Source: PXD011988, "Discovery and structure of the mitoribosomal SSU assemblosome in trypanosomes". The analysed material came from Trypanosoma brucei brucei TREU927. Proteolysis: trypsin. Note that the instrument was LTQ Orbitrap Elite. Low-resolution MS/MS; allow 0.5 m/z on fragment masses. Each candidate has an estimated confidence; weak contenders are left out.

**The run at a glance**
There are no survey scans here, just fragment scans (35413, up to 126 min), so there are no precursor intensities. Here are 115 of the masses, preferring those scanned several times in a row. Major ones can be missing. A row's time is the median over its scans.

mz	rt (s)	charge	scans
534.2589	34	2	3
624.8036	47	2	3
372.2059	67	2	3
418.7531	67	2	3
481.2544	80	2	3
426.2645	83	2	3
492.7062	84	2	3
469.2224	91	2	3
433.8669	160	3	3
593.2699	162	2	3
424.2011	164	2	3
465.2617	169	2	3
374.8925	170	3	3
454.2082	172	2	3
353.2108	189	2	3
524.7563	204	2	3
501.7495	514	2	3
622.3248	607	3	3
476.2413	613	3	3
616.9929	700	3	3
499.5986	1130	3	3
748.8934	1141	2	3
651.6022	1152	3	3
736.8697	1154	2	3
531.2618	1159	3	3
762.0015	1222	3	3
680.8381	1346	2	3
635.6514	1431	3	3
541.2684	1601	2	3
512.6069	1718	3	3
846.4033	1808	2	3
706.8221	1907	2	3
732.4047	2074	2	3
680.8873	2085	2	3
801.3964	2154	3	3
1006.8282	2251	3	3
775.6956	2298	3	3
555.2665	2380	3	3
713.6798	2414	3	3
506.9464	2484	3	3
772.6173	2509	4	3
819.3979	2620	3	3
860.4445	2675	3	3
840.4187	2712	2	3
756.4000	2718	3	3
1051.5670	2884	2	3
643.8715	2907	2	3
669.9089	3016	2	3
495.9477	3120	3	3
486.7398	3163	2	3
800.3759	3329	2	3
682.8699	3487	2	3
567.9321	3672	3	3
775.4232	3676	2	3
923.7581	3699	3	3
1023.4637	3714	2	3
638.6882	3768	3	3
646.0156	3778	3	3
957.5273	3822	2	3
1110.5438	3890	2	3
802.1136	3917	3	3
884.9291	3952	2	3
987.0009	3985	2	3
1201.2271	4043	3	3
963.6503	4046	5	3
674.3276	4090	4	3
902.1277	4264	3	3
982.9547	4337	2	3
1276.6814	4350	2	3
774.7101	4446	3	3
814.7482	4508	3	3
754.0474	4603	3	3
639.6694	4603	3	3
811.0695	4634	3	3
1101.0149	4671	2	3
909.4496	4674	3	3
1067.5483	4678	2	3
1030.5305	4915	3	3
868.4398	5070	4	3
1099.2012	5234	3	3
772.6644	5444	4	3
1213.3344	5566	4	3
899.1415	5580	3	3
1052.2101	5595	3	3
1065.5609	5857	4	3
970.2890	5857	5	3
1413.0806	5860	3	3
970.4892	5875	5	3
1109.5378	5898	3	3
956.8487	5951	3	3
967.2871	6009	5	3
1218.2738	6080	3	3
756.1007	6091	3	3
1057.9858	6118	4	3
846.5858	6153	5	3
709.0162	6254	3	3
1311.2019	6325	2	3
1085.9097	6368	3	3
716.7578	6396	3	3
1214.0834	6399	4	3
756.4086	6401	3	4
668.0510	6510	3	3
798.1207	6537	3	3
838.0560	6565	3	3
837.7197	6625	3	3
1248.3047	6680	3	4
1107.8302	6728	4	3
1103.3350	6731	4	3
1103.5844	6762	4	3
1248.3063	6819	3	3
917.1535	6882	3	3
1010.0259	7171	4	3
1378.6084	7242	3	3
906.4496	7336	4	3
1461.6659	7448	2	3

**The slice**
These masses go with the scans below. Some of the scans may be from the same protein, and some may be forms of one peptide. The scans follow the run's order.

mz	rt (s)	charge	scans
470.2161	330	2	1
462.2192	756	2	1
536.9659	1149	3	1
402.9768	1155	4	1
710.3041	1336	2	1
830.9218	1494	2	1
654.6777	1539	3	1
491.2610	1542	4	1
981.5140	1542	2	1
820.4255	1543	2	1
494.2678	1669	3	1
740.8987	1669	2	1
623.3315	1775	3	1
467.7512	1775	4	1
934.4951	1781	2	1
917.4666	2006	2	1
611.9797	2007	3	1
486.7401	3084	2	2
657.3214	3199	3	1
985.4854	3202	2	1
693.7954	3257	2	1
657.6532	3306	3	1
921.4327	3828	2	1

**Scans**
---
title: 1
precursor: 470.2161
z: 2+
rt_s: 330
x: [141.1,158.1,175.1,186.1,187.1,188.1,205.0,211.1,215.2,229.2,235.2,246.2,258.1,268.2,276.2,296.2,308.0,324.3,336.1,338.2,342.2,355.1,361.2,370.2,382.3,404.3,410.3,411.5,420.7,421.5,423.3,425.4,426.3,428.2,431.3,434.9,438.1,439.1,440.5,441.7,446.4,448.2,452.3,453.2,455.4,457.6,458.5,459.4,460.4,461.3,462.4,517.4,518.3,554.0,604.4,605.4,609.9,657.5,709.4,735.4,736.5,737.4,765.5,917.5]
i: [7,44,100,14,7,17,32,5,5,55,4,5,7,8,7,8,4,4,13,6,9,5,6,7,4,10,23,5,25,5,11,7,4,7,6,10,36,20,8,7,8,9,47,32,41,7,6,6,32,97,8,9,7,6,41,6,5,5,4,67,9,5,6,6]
Proposed sequence: GM[Oxidation]MSIQEK
Confidence: very strong
From: Uncharacterized protein (TB927.1.1200, Q4GZ99)
Matched peaks: 461.3 prec-H2O++, 735.4 y6, 604.4 y5, 205.0 b2, 188.1 b2-NH3, 336.1 b3, 423.3 b4, 404.3 y3, 517.4 y4, 736.5 y6 13C, 276.2 y2, 605.4 y5 13C

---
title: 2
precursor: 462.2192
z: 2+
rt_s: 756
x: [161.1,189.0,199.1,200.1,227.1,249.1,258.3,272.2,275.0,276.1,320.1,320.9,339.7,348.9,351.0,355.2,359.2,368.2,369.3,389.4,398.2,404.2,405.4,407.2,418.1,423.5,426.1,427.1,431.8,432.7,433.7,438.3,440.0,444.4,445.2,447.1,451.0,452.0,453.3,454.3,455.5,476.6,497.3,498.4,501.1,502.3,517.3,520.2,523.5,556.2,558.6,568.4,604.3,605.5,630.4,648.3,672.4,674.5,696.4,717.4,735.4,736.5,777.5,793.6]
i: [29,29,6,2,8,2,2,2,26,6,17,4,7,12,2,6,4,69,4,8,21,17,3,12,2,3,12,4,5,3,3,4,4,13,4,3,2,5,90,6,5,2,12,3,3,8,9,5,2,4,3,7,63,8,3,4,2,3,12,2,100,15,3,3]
Relative to scan 1, this peptide measures about 15.99 Da lighter. Recurring here: that scan's y3, y4, y5 and y6. Shifted by that mass: that scan's b2 to 189.0, b3 to 320.1, b4 to 407.2.
Proposed sequence: GMMSIQEK
Confidence: very strong
From: Uncharacterized protein (TB927.1.1200, Q4GZ99)
Matched peaks: 735.4 y6, 453.3 prec-H2O++, 368.2 y6++, 604.3 y5, 189.0 b2, 161.1 a2, 404.2 y3, 320.1 b3, 736.5 y6 13C, 407.2 b4, 517.3 y4, 502.3 b5-H2O, 605.5 y5 13C, 520.2 b5, 648.3 b6, 405.4 y3 13C, 777.5 b7, 630.4 b6-H2O, 717.4 y6-H2O

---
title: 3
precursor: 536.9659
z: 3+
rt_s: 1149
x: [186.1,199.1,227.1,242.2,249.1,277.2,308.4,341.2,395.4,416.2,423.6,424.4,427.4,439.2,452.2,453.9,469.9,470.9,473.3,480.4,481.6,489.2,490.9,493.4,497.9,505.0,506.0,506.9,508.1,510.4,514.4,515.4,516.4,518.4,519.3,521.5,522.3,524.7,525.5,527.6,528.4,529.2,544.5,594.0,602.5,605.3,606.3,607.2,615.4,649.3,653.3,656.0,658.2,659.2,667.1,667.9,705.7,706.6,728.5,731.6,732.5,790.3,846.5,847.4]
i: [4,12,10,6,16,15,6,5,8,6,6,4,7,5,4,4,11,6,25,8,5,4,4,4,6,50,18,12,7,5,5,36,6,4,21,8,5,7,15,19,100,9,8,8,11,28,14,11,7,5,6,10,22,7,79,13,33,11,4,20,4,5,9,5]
Proposed sequence: FEEQHPLLAGALRK
Confidence: very strong
From: Uncharacterized protein (TB927.1.1200, Q4GZ99)
Matched peaks: 667.1 y12++, 731.6 y13++, 249.1 a2, 277.2 b2, 602.5 y11++, 469.9 y9++, 544.5 y5, 615.4 y6, 497.9 b8++, 416.2 y3, 728.5 y7

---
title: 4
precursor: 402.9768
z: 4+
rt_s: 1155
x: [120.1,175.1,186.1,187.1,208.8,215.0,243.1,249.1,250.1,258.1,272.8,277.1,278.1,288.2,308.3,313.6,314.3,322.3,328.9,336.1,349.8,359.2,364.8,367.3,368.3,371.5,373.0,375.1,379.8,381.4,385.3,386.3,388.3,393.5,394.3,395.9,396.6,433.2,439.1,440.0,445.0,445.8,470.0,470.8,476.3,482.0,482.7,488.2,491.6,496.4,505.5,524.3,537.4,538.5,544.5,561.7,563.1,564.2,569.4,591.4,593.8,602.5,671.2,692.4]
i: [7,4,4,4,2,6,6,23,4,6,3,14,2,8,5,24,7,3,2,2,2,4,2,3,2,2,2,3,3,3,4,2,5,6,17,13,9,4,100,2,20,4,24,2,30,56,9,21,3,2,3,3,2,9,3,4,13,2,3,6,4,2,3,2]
Same neutral mass as scan 3, at another charge and at about the same time. Recurring here: scan 3's b2, y5 and y9++.
Proposed sequence: FEEQHPLLAGALRK
Confidence: very strong
From: Uncharacterized protein (TB927.1.1200, Q4GZ99)
Matched peaks: 439.1 y12-H2O+++, 482.0 y13-H2O+++, 470.0 y9++, 313.6 y9+++, 249.1 a2, 445.0 y12+++, 277.1 b2, 538.5 y10++, 544.5 y5, 671.2 b5

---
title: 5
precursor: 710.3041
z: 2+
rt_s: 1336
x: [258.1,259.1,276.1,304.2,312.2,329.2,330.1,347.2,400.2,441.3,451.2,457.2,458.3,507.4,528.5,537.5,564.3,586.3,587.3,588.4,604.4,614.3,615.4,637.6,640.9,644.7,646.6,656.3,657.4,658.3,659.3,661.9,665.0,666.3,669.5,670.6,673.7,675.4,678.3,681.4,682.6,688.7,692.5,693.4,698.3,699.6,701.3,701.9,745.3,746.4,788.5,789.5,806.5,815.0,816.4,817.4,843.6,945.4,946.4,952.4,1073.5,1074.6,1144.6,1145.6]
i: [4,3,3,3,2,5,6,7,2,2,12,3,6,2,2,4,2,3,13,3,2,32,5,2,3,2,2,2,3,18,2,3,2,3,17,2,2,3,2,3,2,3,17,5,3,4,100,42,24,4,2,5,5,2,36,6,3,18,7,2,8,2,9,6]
Proposed sequence: QFAQEAMYM[Oxidation]ER
Confidence: very strong
From: Uncharacterized protein (TB927.1.1200, Q4GZ99)
Matched peaks: 701.3 prec-H2O++, 816.4 y6, 614.3 y4, 745.3 y5, 945.4 y7, 658.3 b6-NH3, 587.3 b5-NH3, 451.2 y3, 1144.6 y9, 1073.5 y8, 946.4 y7 13C, 347.2 b3, 458.3 b4-NH3, 330.1 b3-NH3, 817.4 y6 13C, 1145.6 y9 13C, 789.5 b7-NH3, 329.2 b3-H2O, 806.5 b7, 615.4 y4 13C, 746.4 y5 13C, 258.1 b2-H2O, 675.4 b6, 657.4 b6-H2O, 588.4 b5-NH3 13C, 457.2 b4-H2O, 304.2 y2, 586.3 b5-H2O, 276.1 b2, 604.4 b5, 659.3 b6-NH3 13C, 952.4 b8-NH3, 1074.6 y8 13C

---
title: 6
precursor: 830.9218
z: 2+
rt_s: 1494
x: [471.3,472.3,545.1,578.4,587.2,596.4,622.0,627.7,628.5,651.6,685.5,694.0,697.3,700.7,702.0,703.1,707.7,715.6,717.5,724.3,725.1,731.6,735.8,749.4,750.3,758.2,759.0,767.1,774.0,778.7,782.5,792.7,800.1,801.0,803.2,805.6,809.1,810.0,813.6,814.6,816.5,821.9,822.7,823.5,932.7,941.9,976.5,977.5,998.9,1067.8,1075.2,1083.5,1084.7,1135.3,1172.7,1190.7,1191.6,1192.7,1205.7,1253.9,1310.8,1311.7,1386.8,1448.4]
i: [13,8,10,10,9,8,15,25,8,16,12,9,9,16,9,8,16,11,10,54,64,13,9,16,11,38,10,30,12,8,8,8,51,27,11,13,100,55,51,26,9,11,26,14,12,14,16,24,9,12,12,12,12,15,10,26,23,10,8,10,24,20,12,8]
Proposed sequence: NVHGAVFNDLTPVQK plus a sodium ion in place of a proton (+21.982 Da), site not determined
Confidence: strong
From: Uncharacterized protein (TB927.1.1200, Q4GZ99)
Matched peaks: 724.3 y13++, 758.2 b14++, 1190.7 b11, 1310.8 y12, 1191.6 b11 13C, 1311.7 y12 13C, 976.5 b9, 471.3 y4, 774.0 y14++, 1386.8 b13, 685.5 y6, 1083.5 y9, 1172.7 b11-H2O, 1253.9 y11, 578.4 b6

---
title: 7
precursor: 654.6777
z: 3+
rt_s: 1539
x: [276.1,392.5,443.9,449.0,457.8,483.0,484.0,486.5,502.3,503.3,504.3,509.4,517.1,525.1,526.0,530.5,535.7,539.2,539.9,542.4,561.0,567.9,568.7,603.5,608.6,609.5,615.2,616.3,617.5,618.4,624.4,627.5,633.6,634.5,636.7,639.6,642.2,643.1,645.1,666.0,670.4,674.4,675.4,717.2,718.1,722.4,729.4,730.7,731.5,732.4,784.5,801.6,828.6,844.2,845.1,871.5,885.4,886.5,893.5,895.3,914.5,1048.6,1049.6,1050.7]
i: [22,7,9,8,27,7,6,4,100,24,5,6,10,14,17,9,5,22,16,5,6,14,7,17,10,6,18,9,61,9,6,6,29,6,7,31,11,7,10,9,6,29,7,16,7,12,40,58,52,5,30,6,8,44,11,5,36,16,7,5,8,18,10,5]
Proposed sequence: KRQEQMLYGVNIPETR
Confidence: very strong
From: Uncharacterized protein (TB927.1.1200, Q4GZ99)
Matched peaks: 502.3 y4, 617.5 b10++, 730.7 b12++, 844.2 b14++, 729.4 y6, 885.4 y8, 674.4 b11++, 457.8 b7++, 503.3 y4 13C, 539.2 b8++, 276.1 y2, 615.2 y5, 1048.6 y9, 886.5 y8 13C, 525.1 y9++ or b4-NH3, 567.9 b9++, 1049.6 y9 13C, 530.5 b8-H2O++, 616.3 y5 13C, 914.5 b7, 670.4 b5, 542.4 b4

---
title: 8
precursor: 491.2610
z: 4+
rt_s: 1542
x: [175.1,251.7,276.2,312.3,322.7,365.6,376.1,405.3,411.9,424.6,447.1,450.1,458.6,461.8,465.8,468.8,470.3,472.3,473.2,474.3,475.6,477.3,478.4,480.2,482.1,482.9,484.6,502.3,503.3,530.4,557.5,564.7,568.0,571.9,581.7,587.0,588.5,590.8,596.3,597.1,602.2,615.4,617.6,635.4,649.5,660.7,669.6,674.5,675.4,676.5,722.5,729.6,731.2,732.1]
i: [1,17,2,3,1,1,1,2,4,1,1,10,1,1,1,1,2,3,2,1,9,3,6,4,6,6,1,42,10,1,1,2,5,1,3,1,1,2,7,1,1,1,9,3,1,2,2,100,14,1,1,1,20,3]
Same neutral mass as scan 7, at another charge and at about the same time. Shared peaks include scan 7's b9++, b10++, b11++ and y4.
Proposed sequence: KRQEQMLYGVNIPETR
Confidence: very strong
From: Uncharacterized protein (TB927.1.1200, Q4GZ99)
Matched peaks: 674.5 b11++, 502.3 y4, 731.2 b12++, 251.7 y4++, 450.1 b11+++, 503.3 y4 13C, 617.6 b10++, 568.0 b9++, 581.7 y10++, 405.3 y3

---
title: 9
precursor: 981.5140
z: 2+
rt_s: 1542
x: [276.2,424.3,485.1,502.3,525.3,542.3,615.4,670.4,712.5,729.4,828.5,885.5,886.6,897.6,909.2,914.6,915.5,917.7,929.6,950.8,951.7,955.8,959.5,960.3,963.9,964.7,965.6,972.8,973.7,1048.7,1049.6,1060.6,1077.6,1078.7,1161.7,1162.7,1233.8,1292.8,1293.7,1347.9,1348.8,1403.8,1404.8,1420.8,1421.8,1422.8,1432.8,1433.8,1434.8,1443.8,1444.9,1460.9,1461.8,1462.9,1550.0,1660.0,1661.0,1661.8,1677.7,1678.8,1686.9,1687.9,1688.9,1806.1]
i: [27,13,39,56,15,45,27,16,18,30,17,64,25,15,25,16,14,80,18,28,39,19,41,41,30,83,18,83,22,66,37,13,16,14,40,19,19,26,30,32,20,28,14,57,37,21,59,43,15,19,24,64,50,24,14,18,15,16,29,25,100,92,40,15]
The same neutral mass as scan 7, at another charge and at about the same time. The peaks in common include scan 7's b5, b7, y2, y4, y5, y6, y8 and y9.
Proposed sequence: KRQEQMLYGVNIPETR
Confidence: very strong
From: Uncharacterized protein (TB927.1.1200, Q4GZ99)
Matched peaks: 1686.9 b14, 1687.9 b14 13C, 972.8 prec-H2O++, 917.7 y15++, 1048.7 y9, 1460.9 b12, 885.5 y8, 1420.8 y12, 502.3 y4, 1461.8 b12 13C, 542.3 b4, 1161.7 y10, 1421.8 y12 13C, 1049.6 y9 13C, 1347.9 b11, 729.4 y6, 1677.7 y14, 1403.8 y12-NH3, 276.2 y2, 615.4 y5, 1292.8 y11, 1678.8 y14 13C, 1348.8 b11 13C, 1233.8 b10, 1443.8 b12-NH3, 1162.7 y10 13C, 828.5 y7, 670.4 b5, 1077.6 b8, 914.6 b7, 897.6 b7-NH3, 525.3 b4-NH3, 1404.8 y12-NH3 13C, 1550.0 y13, 1078.7 b8 13C, 1060.6 b8-NH3

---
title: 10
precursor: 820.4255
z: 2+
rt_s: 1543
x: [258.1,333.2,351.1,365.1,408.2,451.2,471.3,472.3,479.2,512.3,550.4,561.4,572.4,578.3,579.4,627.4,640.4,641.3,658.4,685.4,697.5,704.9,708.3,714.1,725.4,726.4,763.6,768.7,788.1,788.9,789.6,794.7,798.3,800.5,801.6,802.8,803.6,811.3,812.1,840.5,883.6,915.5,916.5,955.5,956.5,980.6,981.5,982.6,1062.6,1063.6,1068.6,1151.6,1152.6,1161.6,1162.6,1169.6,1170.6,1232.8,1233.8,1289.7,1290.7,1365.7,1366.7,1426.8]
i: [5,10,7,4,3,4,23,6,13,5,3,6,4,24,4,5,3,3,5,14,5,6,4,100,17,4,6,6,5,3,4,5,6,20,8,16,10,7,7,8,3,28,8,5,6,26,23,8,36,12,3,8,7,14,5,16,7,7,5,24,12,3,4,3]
Against scan 6, this peptide measures about 20.99 Da lighter. The peaks in common include that scan's b6, y4 and y6. Moved by the same mass: scan 6's b9 to 955.5, b11 to 1169.6, b13 to 1365.7, y9 to 1062.6, y11 to 1232.8.
Proposed sequence: NVHGAVFN[Deamidated]DLTPVQK
Confidence: very strong
From: Uncharacterized protein (TB927.1.1200, Q4GZ99)
Matched peaks: 714.1 y13++, 1062.6 y9, 915.5 y8, 1289.7 y12, 578.3 b6, 471.3 y4, 800.5 y7, 725.4 b7, 1169.6 b11, 685.4 y6, 1161.6 y10, 479.2 b5, 1063.6 y9 13C, 1290.7 y12 13C, 333.2 b3-H2O, 840.5 b8, 916.5 y8 13C, 1151.6 b11-H2O, 801.6 y7 13C, 1170.6 b11 13C, 1232.8 y11, 351.1 b3, 763.6 y14++, 561.4 b6-NH3, 472.3 y4 13C, 1233.8 y11 13C, 955.5 b9, 1162.6 y10 13C, 258.1 y2-NH3, 726.4 b7 13C, 579.4 b6 13C, 572.4 y5, 708.3 b7-NH3, 451.2 a5, 1426.8 y13, 1365.7 b13, 550.4 a6, 1068.6 b10, 408.2 b4

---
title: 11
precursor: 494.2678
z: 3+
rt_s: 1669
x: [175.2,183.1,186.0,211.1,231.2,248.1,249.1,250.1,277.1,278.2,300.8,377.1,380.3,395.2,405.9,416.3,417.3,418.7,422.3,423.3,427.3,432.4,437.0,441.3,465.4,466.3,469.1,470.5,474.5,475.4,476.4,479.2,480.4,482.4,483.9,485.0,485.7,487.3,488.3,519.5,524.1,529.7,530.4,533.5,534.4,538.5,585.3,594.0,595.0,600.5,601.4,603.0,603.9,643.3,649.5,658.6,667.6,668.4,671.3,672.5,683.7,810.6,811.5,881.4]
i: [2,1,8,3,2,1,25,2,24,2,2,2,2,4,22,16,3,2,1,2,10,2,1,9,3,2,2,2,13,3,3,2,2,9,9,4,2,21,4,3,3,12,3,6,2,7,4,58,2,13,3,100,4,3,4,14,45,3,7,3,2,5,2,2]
Against scan 3, this peptide measures about 128.09 Da lighter. Recurring here: scan 3's b2. Moved by the same mass, divided by the ion's charge: that scan's y5 to 416.3 (y4 here), y6 to 487.3 (y5 here), y7 to 600.5 (y6 here), y9++ to 405.9 (y8++ here), y11++ to 538.5 (y10++ here).
Proposed sequence: FEEQHPLLAGALR
Confidence: very strong
From: Uncharacterized protein (TB927.1.1200, Q4GZ99)
Matched peaks: 603.0 y11++, 594.0 y11-H2O++, 667.6 y12++, 249.1 a2, 277.1 b2, 405.9 y8++, 487.3 y5, 416.3 y4, 658.6 y12-H2O++, 600.5 y6, 474.5 y9++, 441.3 b7++, 538.5 y10++, 671.3 b5, 533.5 b9++, 810.6 y8, 488.3 y5 13C, 643.3 a5, 417.3 y4 13C, 672.5 b5 13C, 601.4 y6 13C, 175.2 y1, 811.5 y8 13C, 881.4 b7

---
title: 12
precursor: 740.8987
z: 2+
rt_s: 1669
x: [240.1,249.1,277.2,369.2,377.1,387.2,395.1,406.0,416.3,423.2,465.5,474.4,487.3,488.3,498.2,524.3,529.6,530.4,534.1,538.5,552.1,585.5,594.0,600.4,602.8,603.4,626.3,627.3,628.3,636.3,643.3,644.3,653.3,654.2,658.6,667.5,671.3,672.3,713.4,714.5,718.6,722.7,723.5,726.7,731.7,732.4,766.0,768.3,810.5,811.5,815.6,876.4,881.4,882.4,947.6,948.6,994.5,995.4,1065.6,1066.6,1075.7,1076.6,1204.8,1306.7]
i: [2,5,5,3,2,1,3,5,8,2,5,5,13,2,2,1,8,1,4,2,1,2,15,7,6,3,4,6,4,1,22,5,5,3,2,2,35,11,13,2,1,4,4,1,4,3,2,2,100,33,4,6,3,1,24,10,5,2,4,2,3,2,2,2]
Same neutral mass as scan 11, at another charge and at about the same time. Shared peaks include scan 11's b7, y4, y5, y6, y8, y9++, y11++ and y12++.
Proposed sequence: FEEQHPLLAGALR
Confidence: very strong
From: Uncharacterized protein (TB927.1.1200, Q4GZ99)
Matched peaks: 810.5 y8, 671.3 b5, 811.5 y8 13C, 947.6 y9, 643.3 a5, 594.0 y11-H2O++, 487.3 y5, 713.4 y7, 672.3 b5 13C, 948.6 y9 13C, 416.3 y4, 600.4 y6, 602.8 y11++, 994.5 b8, 653.3 b5-H2O, 249.1 a2, 474.4 y9++, 277.2 b2, 1065.6 b9, 534.1 b4, 1075.7 y10, 881.4 b7, 667.5 y12++, 488.3 y5 13C, 714.5 y7 13C, 995.4 b8 13C, 1306.7 b12, 1066.6 b9 13C, 1076.6 y10 13C, 882.4 b7 13C

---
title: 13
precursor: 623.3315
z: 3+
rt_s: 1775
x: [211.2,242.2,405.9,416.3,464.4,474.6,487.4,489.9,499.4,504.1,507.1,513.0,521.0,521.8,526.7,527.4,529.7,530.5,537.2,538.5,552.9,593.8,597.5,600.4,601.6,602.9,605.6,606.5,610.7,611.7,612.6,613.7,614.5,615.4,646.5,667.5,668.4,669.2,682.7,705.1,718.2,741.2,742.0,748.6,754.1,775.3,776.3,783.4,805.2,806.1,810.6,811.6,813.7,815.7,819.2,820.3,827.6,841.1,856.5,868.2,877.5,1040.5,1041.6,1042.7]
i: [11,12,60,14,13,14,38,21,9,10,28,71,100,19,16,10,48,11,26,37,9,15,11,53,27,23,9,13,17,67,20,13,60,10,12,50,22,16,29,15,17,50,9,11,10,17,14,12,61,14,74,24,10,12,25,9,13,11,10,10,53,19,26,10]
Relative to scan 12, this peptide measures about 387.19 Da heavier. Shared peaks include that scan's y4, y5, y6, y8, y9++, y11++ and y12++.
Proposed sequence: QMKFEEQHPLLAGALR
Confidence: very strong
From: Uncharacterized protein (TB927.1.1200, Q4GZ99)
Matched peaks: 521.0 b8-H2O++, 810.6 y8, 805.2 y14++, 405.9 y8++, 600.4 y6, 741.2 y13++, 667.5 y12++, 529.7 b8++, 487.4 y5, 538.5 y10++, 601.6 y6 13C, 537.2 y14+++, 811.6 y8 13C, 602.9 y11++, 775.3 b6-H2O, 416.3 y4, 474.6 y9++, 242.2 b2-H2O

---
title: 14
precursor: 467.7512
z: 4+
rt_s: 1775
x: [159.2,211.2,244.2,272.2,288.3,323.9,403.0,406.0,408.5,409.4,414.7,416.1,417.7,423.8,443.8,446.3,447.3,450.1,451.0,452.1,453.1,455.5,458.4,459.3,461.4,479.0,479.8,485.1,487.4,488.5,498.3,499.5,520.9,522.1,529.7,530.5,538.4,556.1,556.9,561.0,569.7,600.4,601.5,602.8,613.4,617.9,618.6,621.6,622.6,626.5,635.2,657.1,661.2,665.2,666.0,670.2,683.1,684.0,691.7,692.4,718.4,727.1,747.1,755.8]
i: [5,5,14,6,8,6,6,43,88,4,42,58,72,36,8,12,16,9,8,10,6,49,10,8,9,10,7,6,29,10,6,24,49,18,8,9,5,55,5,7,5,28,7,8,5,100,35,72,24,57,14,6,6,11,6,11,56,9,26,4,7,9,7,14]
The same neutral mass as scan 13, in a different charge state and at about the same time. Recurring here: scan 13's y4, y5, y6, y8++, y10++ and y11++.
Proposed sequence: QMKFEEQHPLLAGALR
Confidence: very strong
From: Uncharacterized protein (TB927.1.1200, Q4GZ99)
Matched peaks: 416.1 y4, 520.9 b8-H2O++, 406.0 y8++, 423.8 b10+++, 487.4 y5, 600.4 y6, 691.7 b11++, 244.2 y5++, 635.2 b10++, 755.8 b13++, 488.5 y5 13C, 727.1 b12++, 461.4 b7++ or b11+++, 602.8 y11++, 288.3 y2, 601.5 y6 13C, 538.4 y10++

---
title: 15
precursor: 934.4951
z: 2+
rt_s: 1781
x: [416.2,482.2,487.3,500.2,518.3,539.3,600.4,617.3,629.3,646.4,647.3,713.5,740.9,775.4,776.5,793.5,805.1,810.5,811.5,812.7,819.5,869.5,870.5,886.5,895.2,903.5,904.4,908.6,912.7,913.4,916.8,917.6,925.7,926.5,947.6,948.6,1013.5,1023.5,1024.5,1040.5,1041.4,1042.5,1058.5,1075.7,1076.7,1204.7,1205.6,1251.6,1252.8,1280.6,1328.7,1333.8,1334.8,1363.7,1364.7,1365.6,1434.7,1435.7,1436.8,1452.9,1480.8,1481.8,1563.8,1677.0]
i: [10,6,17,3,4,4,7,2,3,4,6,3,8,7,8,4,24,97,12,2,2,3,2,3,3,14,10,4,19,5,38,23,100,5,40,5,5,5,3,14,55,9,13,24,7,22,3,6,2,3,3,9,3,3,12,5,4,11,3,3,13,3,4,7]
The same neutral mass as scan 14, in a different charge state and at about the same time. The peaks in common include that scan's y4, y5 and y6.
Proposed sequence: QMKFEEQHPLLAGALR
Confidence: very strong
From: Uncharacterized protein (TB927.1.1200, Q4GZ99)
Matched peaks: 925.7 prec-H2O++, 810.5 y8, 1041.4 b8-NH3, 947.6 y9, 1075.7 y10, 805.1 y14++, 1204.7 y11, 487.3 y5, 903.5 b7-H2O, 1040.5 b8-H2O, 1480.8 y13, 1058.5 b8, 811.5 y8 13C, 1364.7 b11-NH3, 1435.7 b12-NH3, 416.2 y4, 1333.8 y12, 1042.5 b8-NH3 13C, 740.9 y13++, 776.5 b6-NH3, 600.4 y6, 775.4 b6-H2O, 1076.7 y10 13C, 1251.6 b10-NH3, 647.3 b5-NH3, 948.6 y9 13C, 1365.6 b11-NH3 13C, 1434.7 b12-H2O, 518.3 b4-NH3, 646.4 b5-H2O, 1563.8 b14-NH3, 1205.6 y11 13C, 713.5 y7, 1363.7 b11-H2O, 1452.9 b12, 1436.8 b12-NH3 13C, 1334.8 y12 13C, 1252.8 b10-NH3 13C

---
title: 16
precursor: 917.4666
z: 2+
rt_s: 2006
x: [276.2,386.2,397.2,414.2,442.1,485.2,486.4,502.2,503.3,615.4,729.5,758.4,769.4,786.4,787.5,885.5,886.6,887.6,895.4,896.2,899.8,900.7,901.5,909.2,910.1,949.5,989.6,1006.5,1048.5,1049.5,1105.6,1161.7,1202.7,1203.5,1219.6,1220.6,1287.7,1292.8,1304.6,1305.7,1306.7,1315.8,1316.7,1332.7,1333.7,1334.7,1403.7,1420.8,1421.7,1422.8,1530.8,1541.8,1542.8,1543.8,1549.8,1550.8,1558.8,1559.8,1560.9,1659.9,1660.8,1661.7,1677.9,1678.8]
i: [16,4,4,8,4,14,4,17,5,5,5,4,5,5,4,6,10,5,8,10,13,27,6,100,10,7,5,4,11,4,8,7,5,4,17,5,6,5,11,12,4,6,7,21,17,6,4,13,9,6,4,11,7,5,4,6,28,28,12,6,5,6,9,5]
Against scan 7, this peptide measures about 128.09 Da lighter. Recurring here: that scan's y2, y4, y5, y6, y8 and y9. Moved by the same mass: scan 7's b4 to 414.2 (b3 here), b7 to 786.4 (b6 here).
Proposed sequence: RQEQMLYGVNIPETR
Confidence: very strong
From: Uncharacterized protein (TB927.1.1200, Q4GZ99)
Matched peaks: 1559.8 b13 13C, 1558.8 b13, 1332.7 b11, 502.2 y4, 1333.7 b11 13C, 1219.6 b10, 276.2 y2, 485.2 y4-NH3, 1420.8 y12, 1048.5 y9, 1541.8 b13-NH3, 1421.7 y12 13C, 1677.9 y14, 1105.6 b9, 414.2 b3, 1542.8 b13-NH3 13C, 949.5 b7, 1161.7 y10, 885.5 y8, 1315.8 b11-NH3, 615.4 y5, 1292.8 y11, 769.4 b6-NH3, 729.5 y6, 503.3 y4 13C, 1678.8 y14 13C, 1220.6 b10 13C, 1202.7 b10-NH3, 989.6 b8-NH3, 786.4 b6, 1006.5 b8, 1049.5 y9 13C, 1403.7 y12-NH3, 397.2 b3-NH3, 758.4 a6, 1203.5 b10-NH3 13C, 1549.8 y13, 386.2 a3, 1530.8 a13

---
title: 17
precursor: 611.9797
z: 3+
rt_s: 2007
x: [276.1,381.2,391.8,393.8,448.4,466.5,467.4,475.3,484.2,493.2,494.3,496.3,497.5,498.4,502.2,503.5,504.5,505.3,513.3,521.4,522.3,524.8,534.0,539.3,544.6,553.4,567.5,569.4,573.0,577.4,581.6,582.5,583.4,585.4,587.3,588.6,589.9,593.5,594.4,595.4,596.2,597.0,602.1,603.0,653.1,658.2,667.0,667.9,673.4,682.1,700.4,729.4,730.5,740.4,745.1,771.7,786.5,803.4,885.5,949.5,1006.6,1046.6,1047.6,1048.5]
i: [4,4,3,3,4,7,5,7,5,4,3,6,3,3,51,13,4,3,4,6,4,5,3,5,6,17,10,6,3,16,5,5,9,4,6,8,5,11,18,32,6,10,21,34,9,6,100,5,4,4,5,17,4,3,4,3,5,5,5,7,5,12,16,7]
Same neutral mass as scan 16, at another charge and at about the same time. The peaks in common include that scan's b6, b7, b8, y2, y4, y6 and y8.
Proposed sequence: RQEQMLYGVNIPETR
Confidence: very strong
From: Uncharacterized protein (TB927.1.1200, Q4GZ99)
Matched peaks: 667.0 b11++, 502.2 y4, 553.4 b9++, 729.4 y6, 475.3 b7++, 949.5 b7, 786.5 b6, 1006.6 b8, 524.8 y9++, 885.5 y8, 673.4 b5, 730.5 y6 13C, 276.1 y2

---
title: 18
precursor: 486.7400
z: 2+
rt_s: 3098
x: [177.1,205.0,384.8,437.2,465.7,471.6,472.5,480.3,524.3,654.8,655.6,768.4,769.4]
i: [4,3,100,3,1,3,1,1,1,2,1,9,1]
Proposed sequence: GFPFWYR
Confidence: strong
From: Uncharacterized protein (TB927.1.1200, Q4GZ99)
Matched peaks: 384.8 y5++, 768.4 y5, 177.1 a2, 205.0 b2, 524.3 y3, 769.4 y5 13C

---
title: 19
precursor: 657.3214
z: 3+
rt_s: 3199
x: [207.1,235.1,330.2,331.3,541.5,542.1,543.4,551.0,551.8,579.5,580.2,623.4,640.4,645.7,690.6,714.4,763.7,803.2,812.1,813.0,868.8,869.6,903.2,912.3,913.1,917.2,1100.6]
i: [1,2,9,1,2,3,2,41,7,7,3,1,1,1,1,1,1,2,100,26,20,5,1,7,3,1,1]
Proposed sequence: FSIPVEMLDGYNDDVKK
Confidence: strong
From: Uncharacterized protein (TB927.1.1200, Q4GZ99)
Matched peaks: 812.1 y14++, 868.8 y15++, 330.2 b3-H2O, 579.5 y15+++, 235.1 b2

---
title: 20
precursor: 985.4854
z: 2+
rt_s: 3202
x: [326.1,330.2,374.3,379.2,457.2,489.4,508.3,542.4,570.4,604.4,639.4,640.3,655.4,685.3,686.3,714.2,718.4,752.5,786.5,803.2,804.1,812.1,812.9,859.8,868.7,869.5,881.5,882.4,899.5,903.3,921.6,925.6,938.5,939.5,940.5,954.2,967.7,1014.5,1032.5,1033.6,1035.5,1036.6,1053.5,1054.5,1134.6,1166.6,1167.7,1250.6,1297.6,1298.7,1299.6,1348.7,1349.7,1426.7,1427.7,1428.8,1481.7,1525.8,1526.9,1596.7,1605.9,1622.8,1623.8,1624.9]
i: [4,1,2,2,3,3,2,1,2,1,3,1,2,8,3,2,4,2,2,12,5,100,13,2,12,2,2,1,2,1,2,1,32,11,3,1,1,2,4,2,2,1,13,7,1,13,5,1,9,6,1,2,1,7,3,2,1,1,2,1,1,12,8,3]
Proposed sequence: FSIPVEMLDGYNDDVKK
Confidence: very strong
From: Uncharacterized protein (TB927.1.1200, Q4GZ99)
Matched peaks: 812.1 y14++, 938.5 y8, 1166.6 y10, 1053.5 y9, 868.7 y15++, 1622.8 y14, 803.2 y14-H2O++, 939.5 y8 13C, 1297.6 y11, 1623.8 y14 13C, 1426.7 y12, 1054.5 y9 13C, 1298.7 y11 13C, 1167.7 y10 13C, 718.4 y6, 1032.5 b9, 1427.7 y12 13C, 489.4 y4, 1033.6 b9 13C, 374.3 y3, 899.5 b8-H2O, 881.5 y7, 882.4 y7 13C, 1596.7 b14, 1481.7 b13

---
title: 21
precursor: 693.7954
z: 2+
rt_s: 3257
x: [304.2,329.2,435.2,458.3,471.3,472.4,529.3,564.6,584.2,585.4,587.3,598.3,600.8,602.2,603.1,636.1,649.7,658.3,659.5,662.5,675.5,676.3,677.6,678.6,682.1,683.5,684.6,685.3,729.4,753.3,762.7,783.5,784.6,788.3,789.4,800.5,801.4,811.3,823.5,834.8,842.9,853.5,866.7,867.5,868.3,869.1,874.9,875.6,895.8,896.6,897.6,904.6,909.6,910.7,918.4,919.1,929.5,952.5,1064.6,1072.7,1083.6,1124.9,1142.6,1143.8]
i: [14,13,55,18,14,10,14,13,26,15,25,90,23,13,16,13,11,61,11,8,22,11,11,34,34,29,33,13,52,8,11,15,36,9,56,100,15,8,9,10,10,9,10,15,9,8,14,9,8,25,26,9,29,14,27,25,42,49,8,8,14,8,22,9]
Proposed sequence: [Gln->pyro-Glu]-QFAQEAMYMER
Confidence: very strong
From: Uncharacterized protein (TB927.1.1200, Q4GZ99)
Matched peaks: 800.5 y6, 598.3 y4, 658.3 b6, 789.4 b7, 435.2 y3, 729.4 y5, 952.5 b8, 929.5 y7, 684.6 prec-H2O++, 587.3 b5, 458.3 b4, 801.4 y6 13C, 304.2 y2, 529.3 y8++, 1083.6 b9, 659.5 b6 13C

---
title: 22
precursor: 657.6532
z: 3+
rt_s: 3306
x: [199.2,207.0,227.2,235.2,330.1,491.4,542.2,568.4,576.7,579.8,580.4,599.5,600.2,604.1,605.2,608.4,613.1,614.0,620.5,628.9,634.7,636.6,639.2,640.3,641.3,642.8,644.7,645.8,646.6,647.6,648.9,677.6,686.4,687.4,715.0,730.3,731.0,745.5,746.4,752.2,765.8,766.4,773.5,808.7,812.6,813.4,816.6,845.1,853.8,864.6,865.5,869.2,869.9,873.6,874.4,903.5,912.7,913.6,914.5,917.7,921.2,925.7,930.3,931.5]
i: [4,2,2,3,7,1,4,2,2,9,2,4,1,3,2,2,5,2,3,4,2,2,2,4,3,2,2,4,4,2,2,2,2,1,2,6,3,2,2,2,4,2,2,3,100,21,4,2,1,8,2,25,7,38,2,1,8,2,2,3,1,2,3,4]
Proposed sequence: no reliable match

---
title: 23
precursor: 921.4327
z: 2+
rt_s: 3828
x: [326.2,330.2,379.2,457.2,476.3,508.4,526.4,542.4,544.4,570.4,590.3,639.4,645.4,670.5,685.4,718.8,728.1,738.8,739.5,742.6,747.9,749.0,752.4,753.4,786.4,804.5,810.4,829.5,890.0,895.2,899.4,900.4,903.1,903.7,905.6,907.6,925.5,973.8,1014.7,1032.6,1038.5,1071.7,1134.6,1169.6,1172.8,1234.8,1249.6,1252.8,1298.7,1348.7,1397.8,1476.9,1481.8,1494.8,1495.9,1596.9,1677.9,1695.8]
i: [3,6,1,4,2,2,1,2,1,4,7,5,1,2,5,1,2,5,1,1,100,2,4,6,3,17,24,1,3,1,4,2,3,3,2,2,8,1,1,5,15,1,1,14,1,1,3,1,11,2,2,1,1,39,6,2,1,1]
Relative to scan 20, the neutral mass is about 128.11 Da lighter. The peaks in common include that scan's b9, b13 and b14. Shifted by that mass: that scan's y6 to 590.3 (y5 here), y7 to 753.4 (y6 here), y8 to 810.4 (y7 here), y9 to 925.5 (y8 here), y10 to 1038.5 (y9 here).
Proposed sequence: FSIPVEMLDGYNDDVK
Confidence: very strong
From: Uncharacterized protein (TB927.1.1200, Q4GZ99)
Matched peaks: 747.9 y13++, 1494.8 y13, 810.4 y7, 804.5 b7, 1038.5 y9, 1169.6 y10, 1298.7 y11, 925.5 y8, 590.3 y5, 1495.9 y13 13C, 753.4 y6, 330.2 b3-H2O, 1032.6 b9, 738.8 y13-H2O++, 899.4 b8-H2O, 786.4 b7-H2O, 1596.9 b14, 907.6 y8-H2O, 1348.7 b12-H2O, 900.4 b8-H2O 13C, 1481.8 b13, 526.4 b5-H2O, 544.4 b5

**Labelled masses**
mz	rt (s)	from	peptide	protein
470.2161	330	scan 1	GM[Oxidation]MSIQEK	Uncharacterized protein (Q4GZ99)
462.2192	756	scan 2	GMMSIQEK	Uncharacterized protein (Q4GZ99)
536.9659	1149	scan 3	FEEQHPLLAGALRK	Uncharacterized protein (Q4GZ99)
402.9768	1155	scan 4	FEEQHPLLAGALRK	Uncharacterized protein (Q4GZ99)
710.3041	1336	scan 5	QFAQEAMYM[Oxidation]ER	Uncharacterized protein (Q4GZ99)
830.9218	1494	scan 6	NVHGAVFNDLTPVQK with a sodium ion in place of a proton (+21.982 Da); the site is not settled	Uncharacterized protein (Q4GZ99)
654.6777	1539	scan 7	KRQEQMLYGVNIPETR	Uncharacterized protein (Q4GZ99)
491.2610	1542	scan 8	KRQEQMLYGVNIPETR	Uncharacterized protein (Q4GZ99)
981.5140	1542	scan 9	KRQEQMLYGVNIPETR	Uncharacterized protein (Q4GZ99)
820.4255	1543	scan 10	NVHGAVFN[Deamidated]DLTPVQK	Uncharacterized protein (Q4GZ99)
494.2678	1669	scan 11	FEEQHPLLAGALR	Uncharacterized protein (Q4GZ99)
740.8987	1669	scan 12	FEEQHPLLAGALR	Uncharacterized protein (Q4GZ99)
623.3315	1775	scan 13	QMKFEEQHPLLAGALR	Uncharacterized protein (Q4GZ99)
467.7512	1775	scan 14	QMKFEEQHPLLAGALR	Uncharacterized protein (Q4GZ99)
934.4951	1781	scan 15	QMKFEEQHPLLAGALR	Uncharacterized protein (Q4GZ99)
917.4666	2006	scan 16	RQEQMLYGVNIPETR	Uncharacterized protein (Q4GZ99)
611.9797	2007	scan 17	RQEQMLYGVNIPETR	Uncharacterized protein (Q4GZ99)
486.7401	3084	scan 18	GFPFWYR	Uncharacterized protein (Q4GZ99)
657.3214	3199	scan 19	FSIPVEMLDGYNDDVKK	Uncharacterized protein (Q4GZ99)
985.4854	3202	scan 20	FSIPVEMLDGYNDDVKK	Uncharacterized protein (Q4GZ99)
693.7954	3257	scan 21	[Gln->pyro-Glu]-QFAQEAMYMER	Uncharacterized protein (Q4GZ99)
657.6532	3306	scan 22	unassigned	-
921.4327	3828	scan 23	FSIPVEMLDGYNDDVK	Uncharacterized protein (Q4GZ99)

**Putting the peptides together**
- Scans 1, 2, 3, 4, 5, 6, 7, 8, 9, 10, 11, 12, 13, 14, 15, 16, 17, 18, 19, 20, 21 and 23: 11 peptides of Uncharacterized protein (TB927.1.1200, Q4GZ99). These scans cover residues 98-145, 152-158, 171-187 and 192-210 of its 429 residues.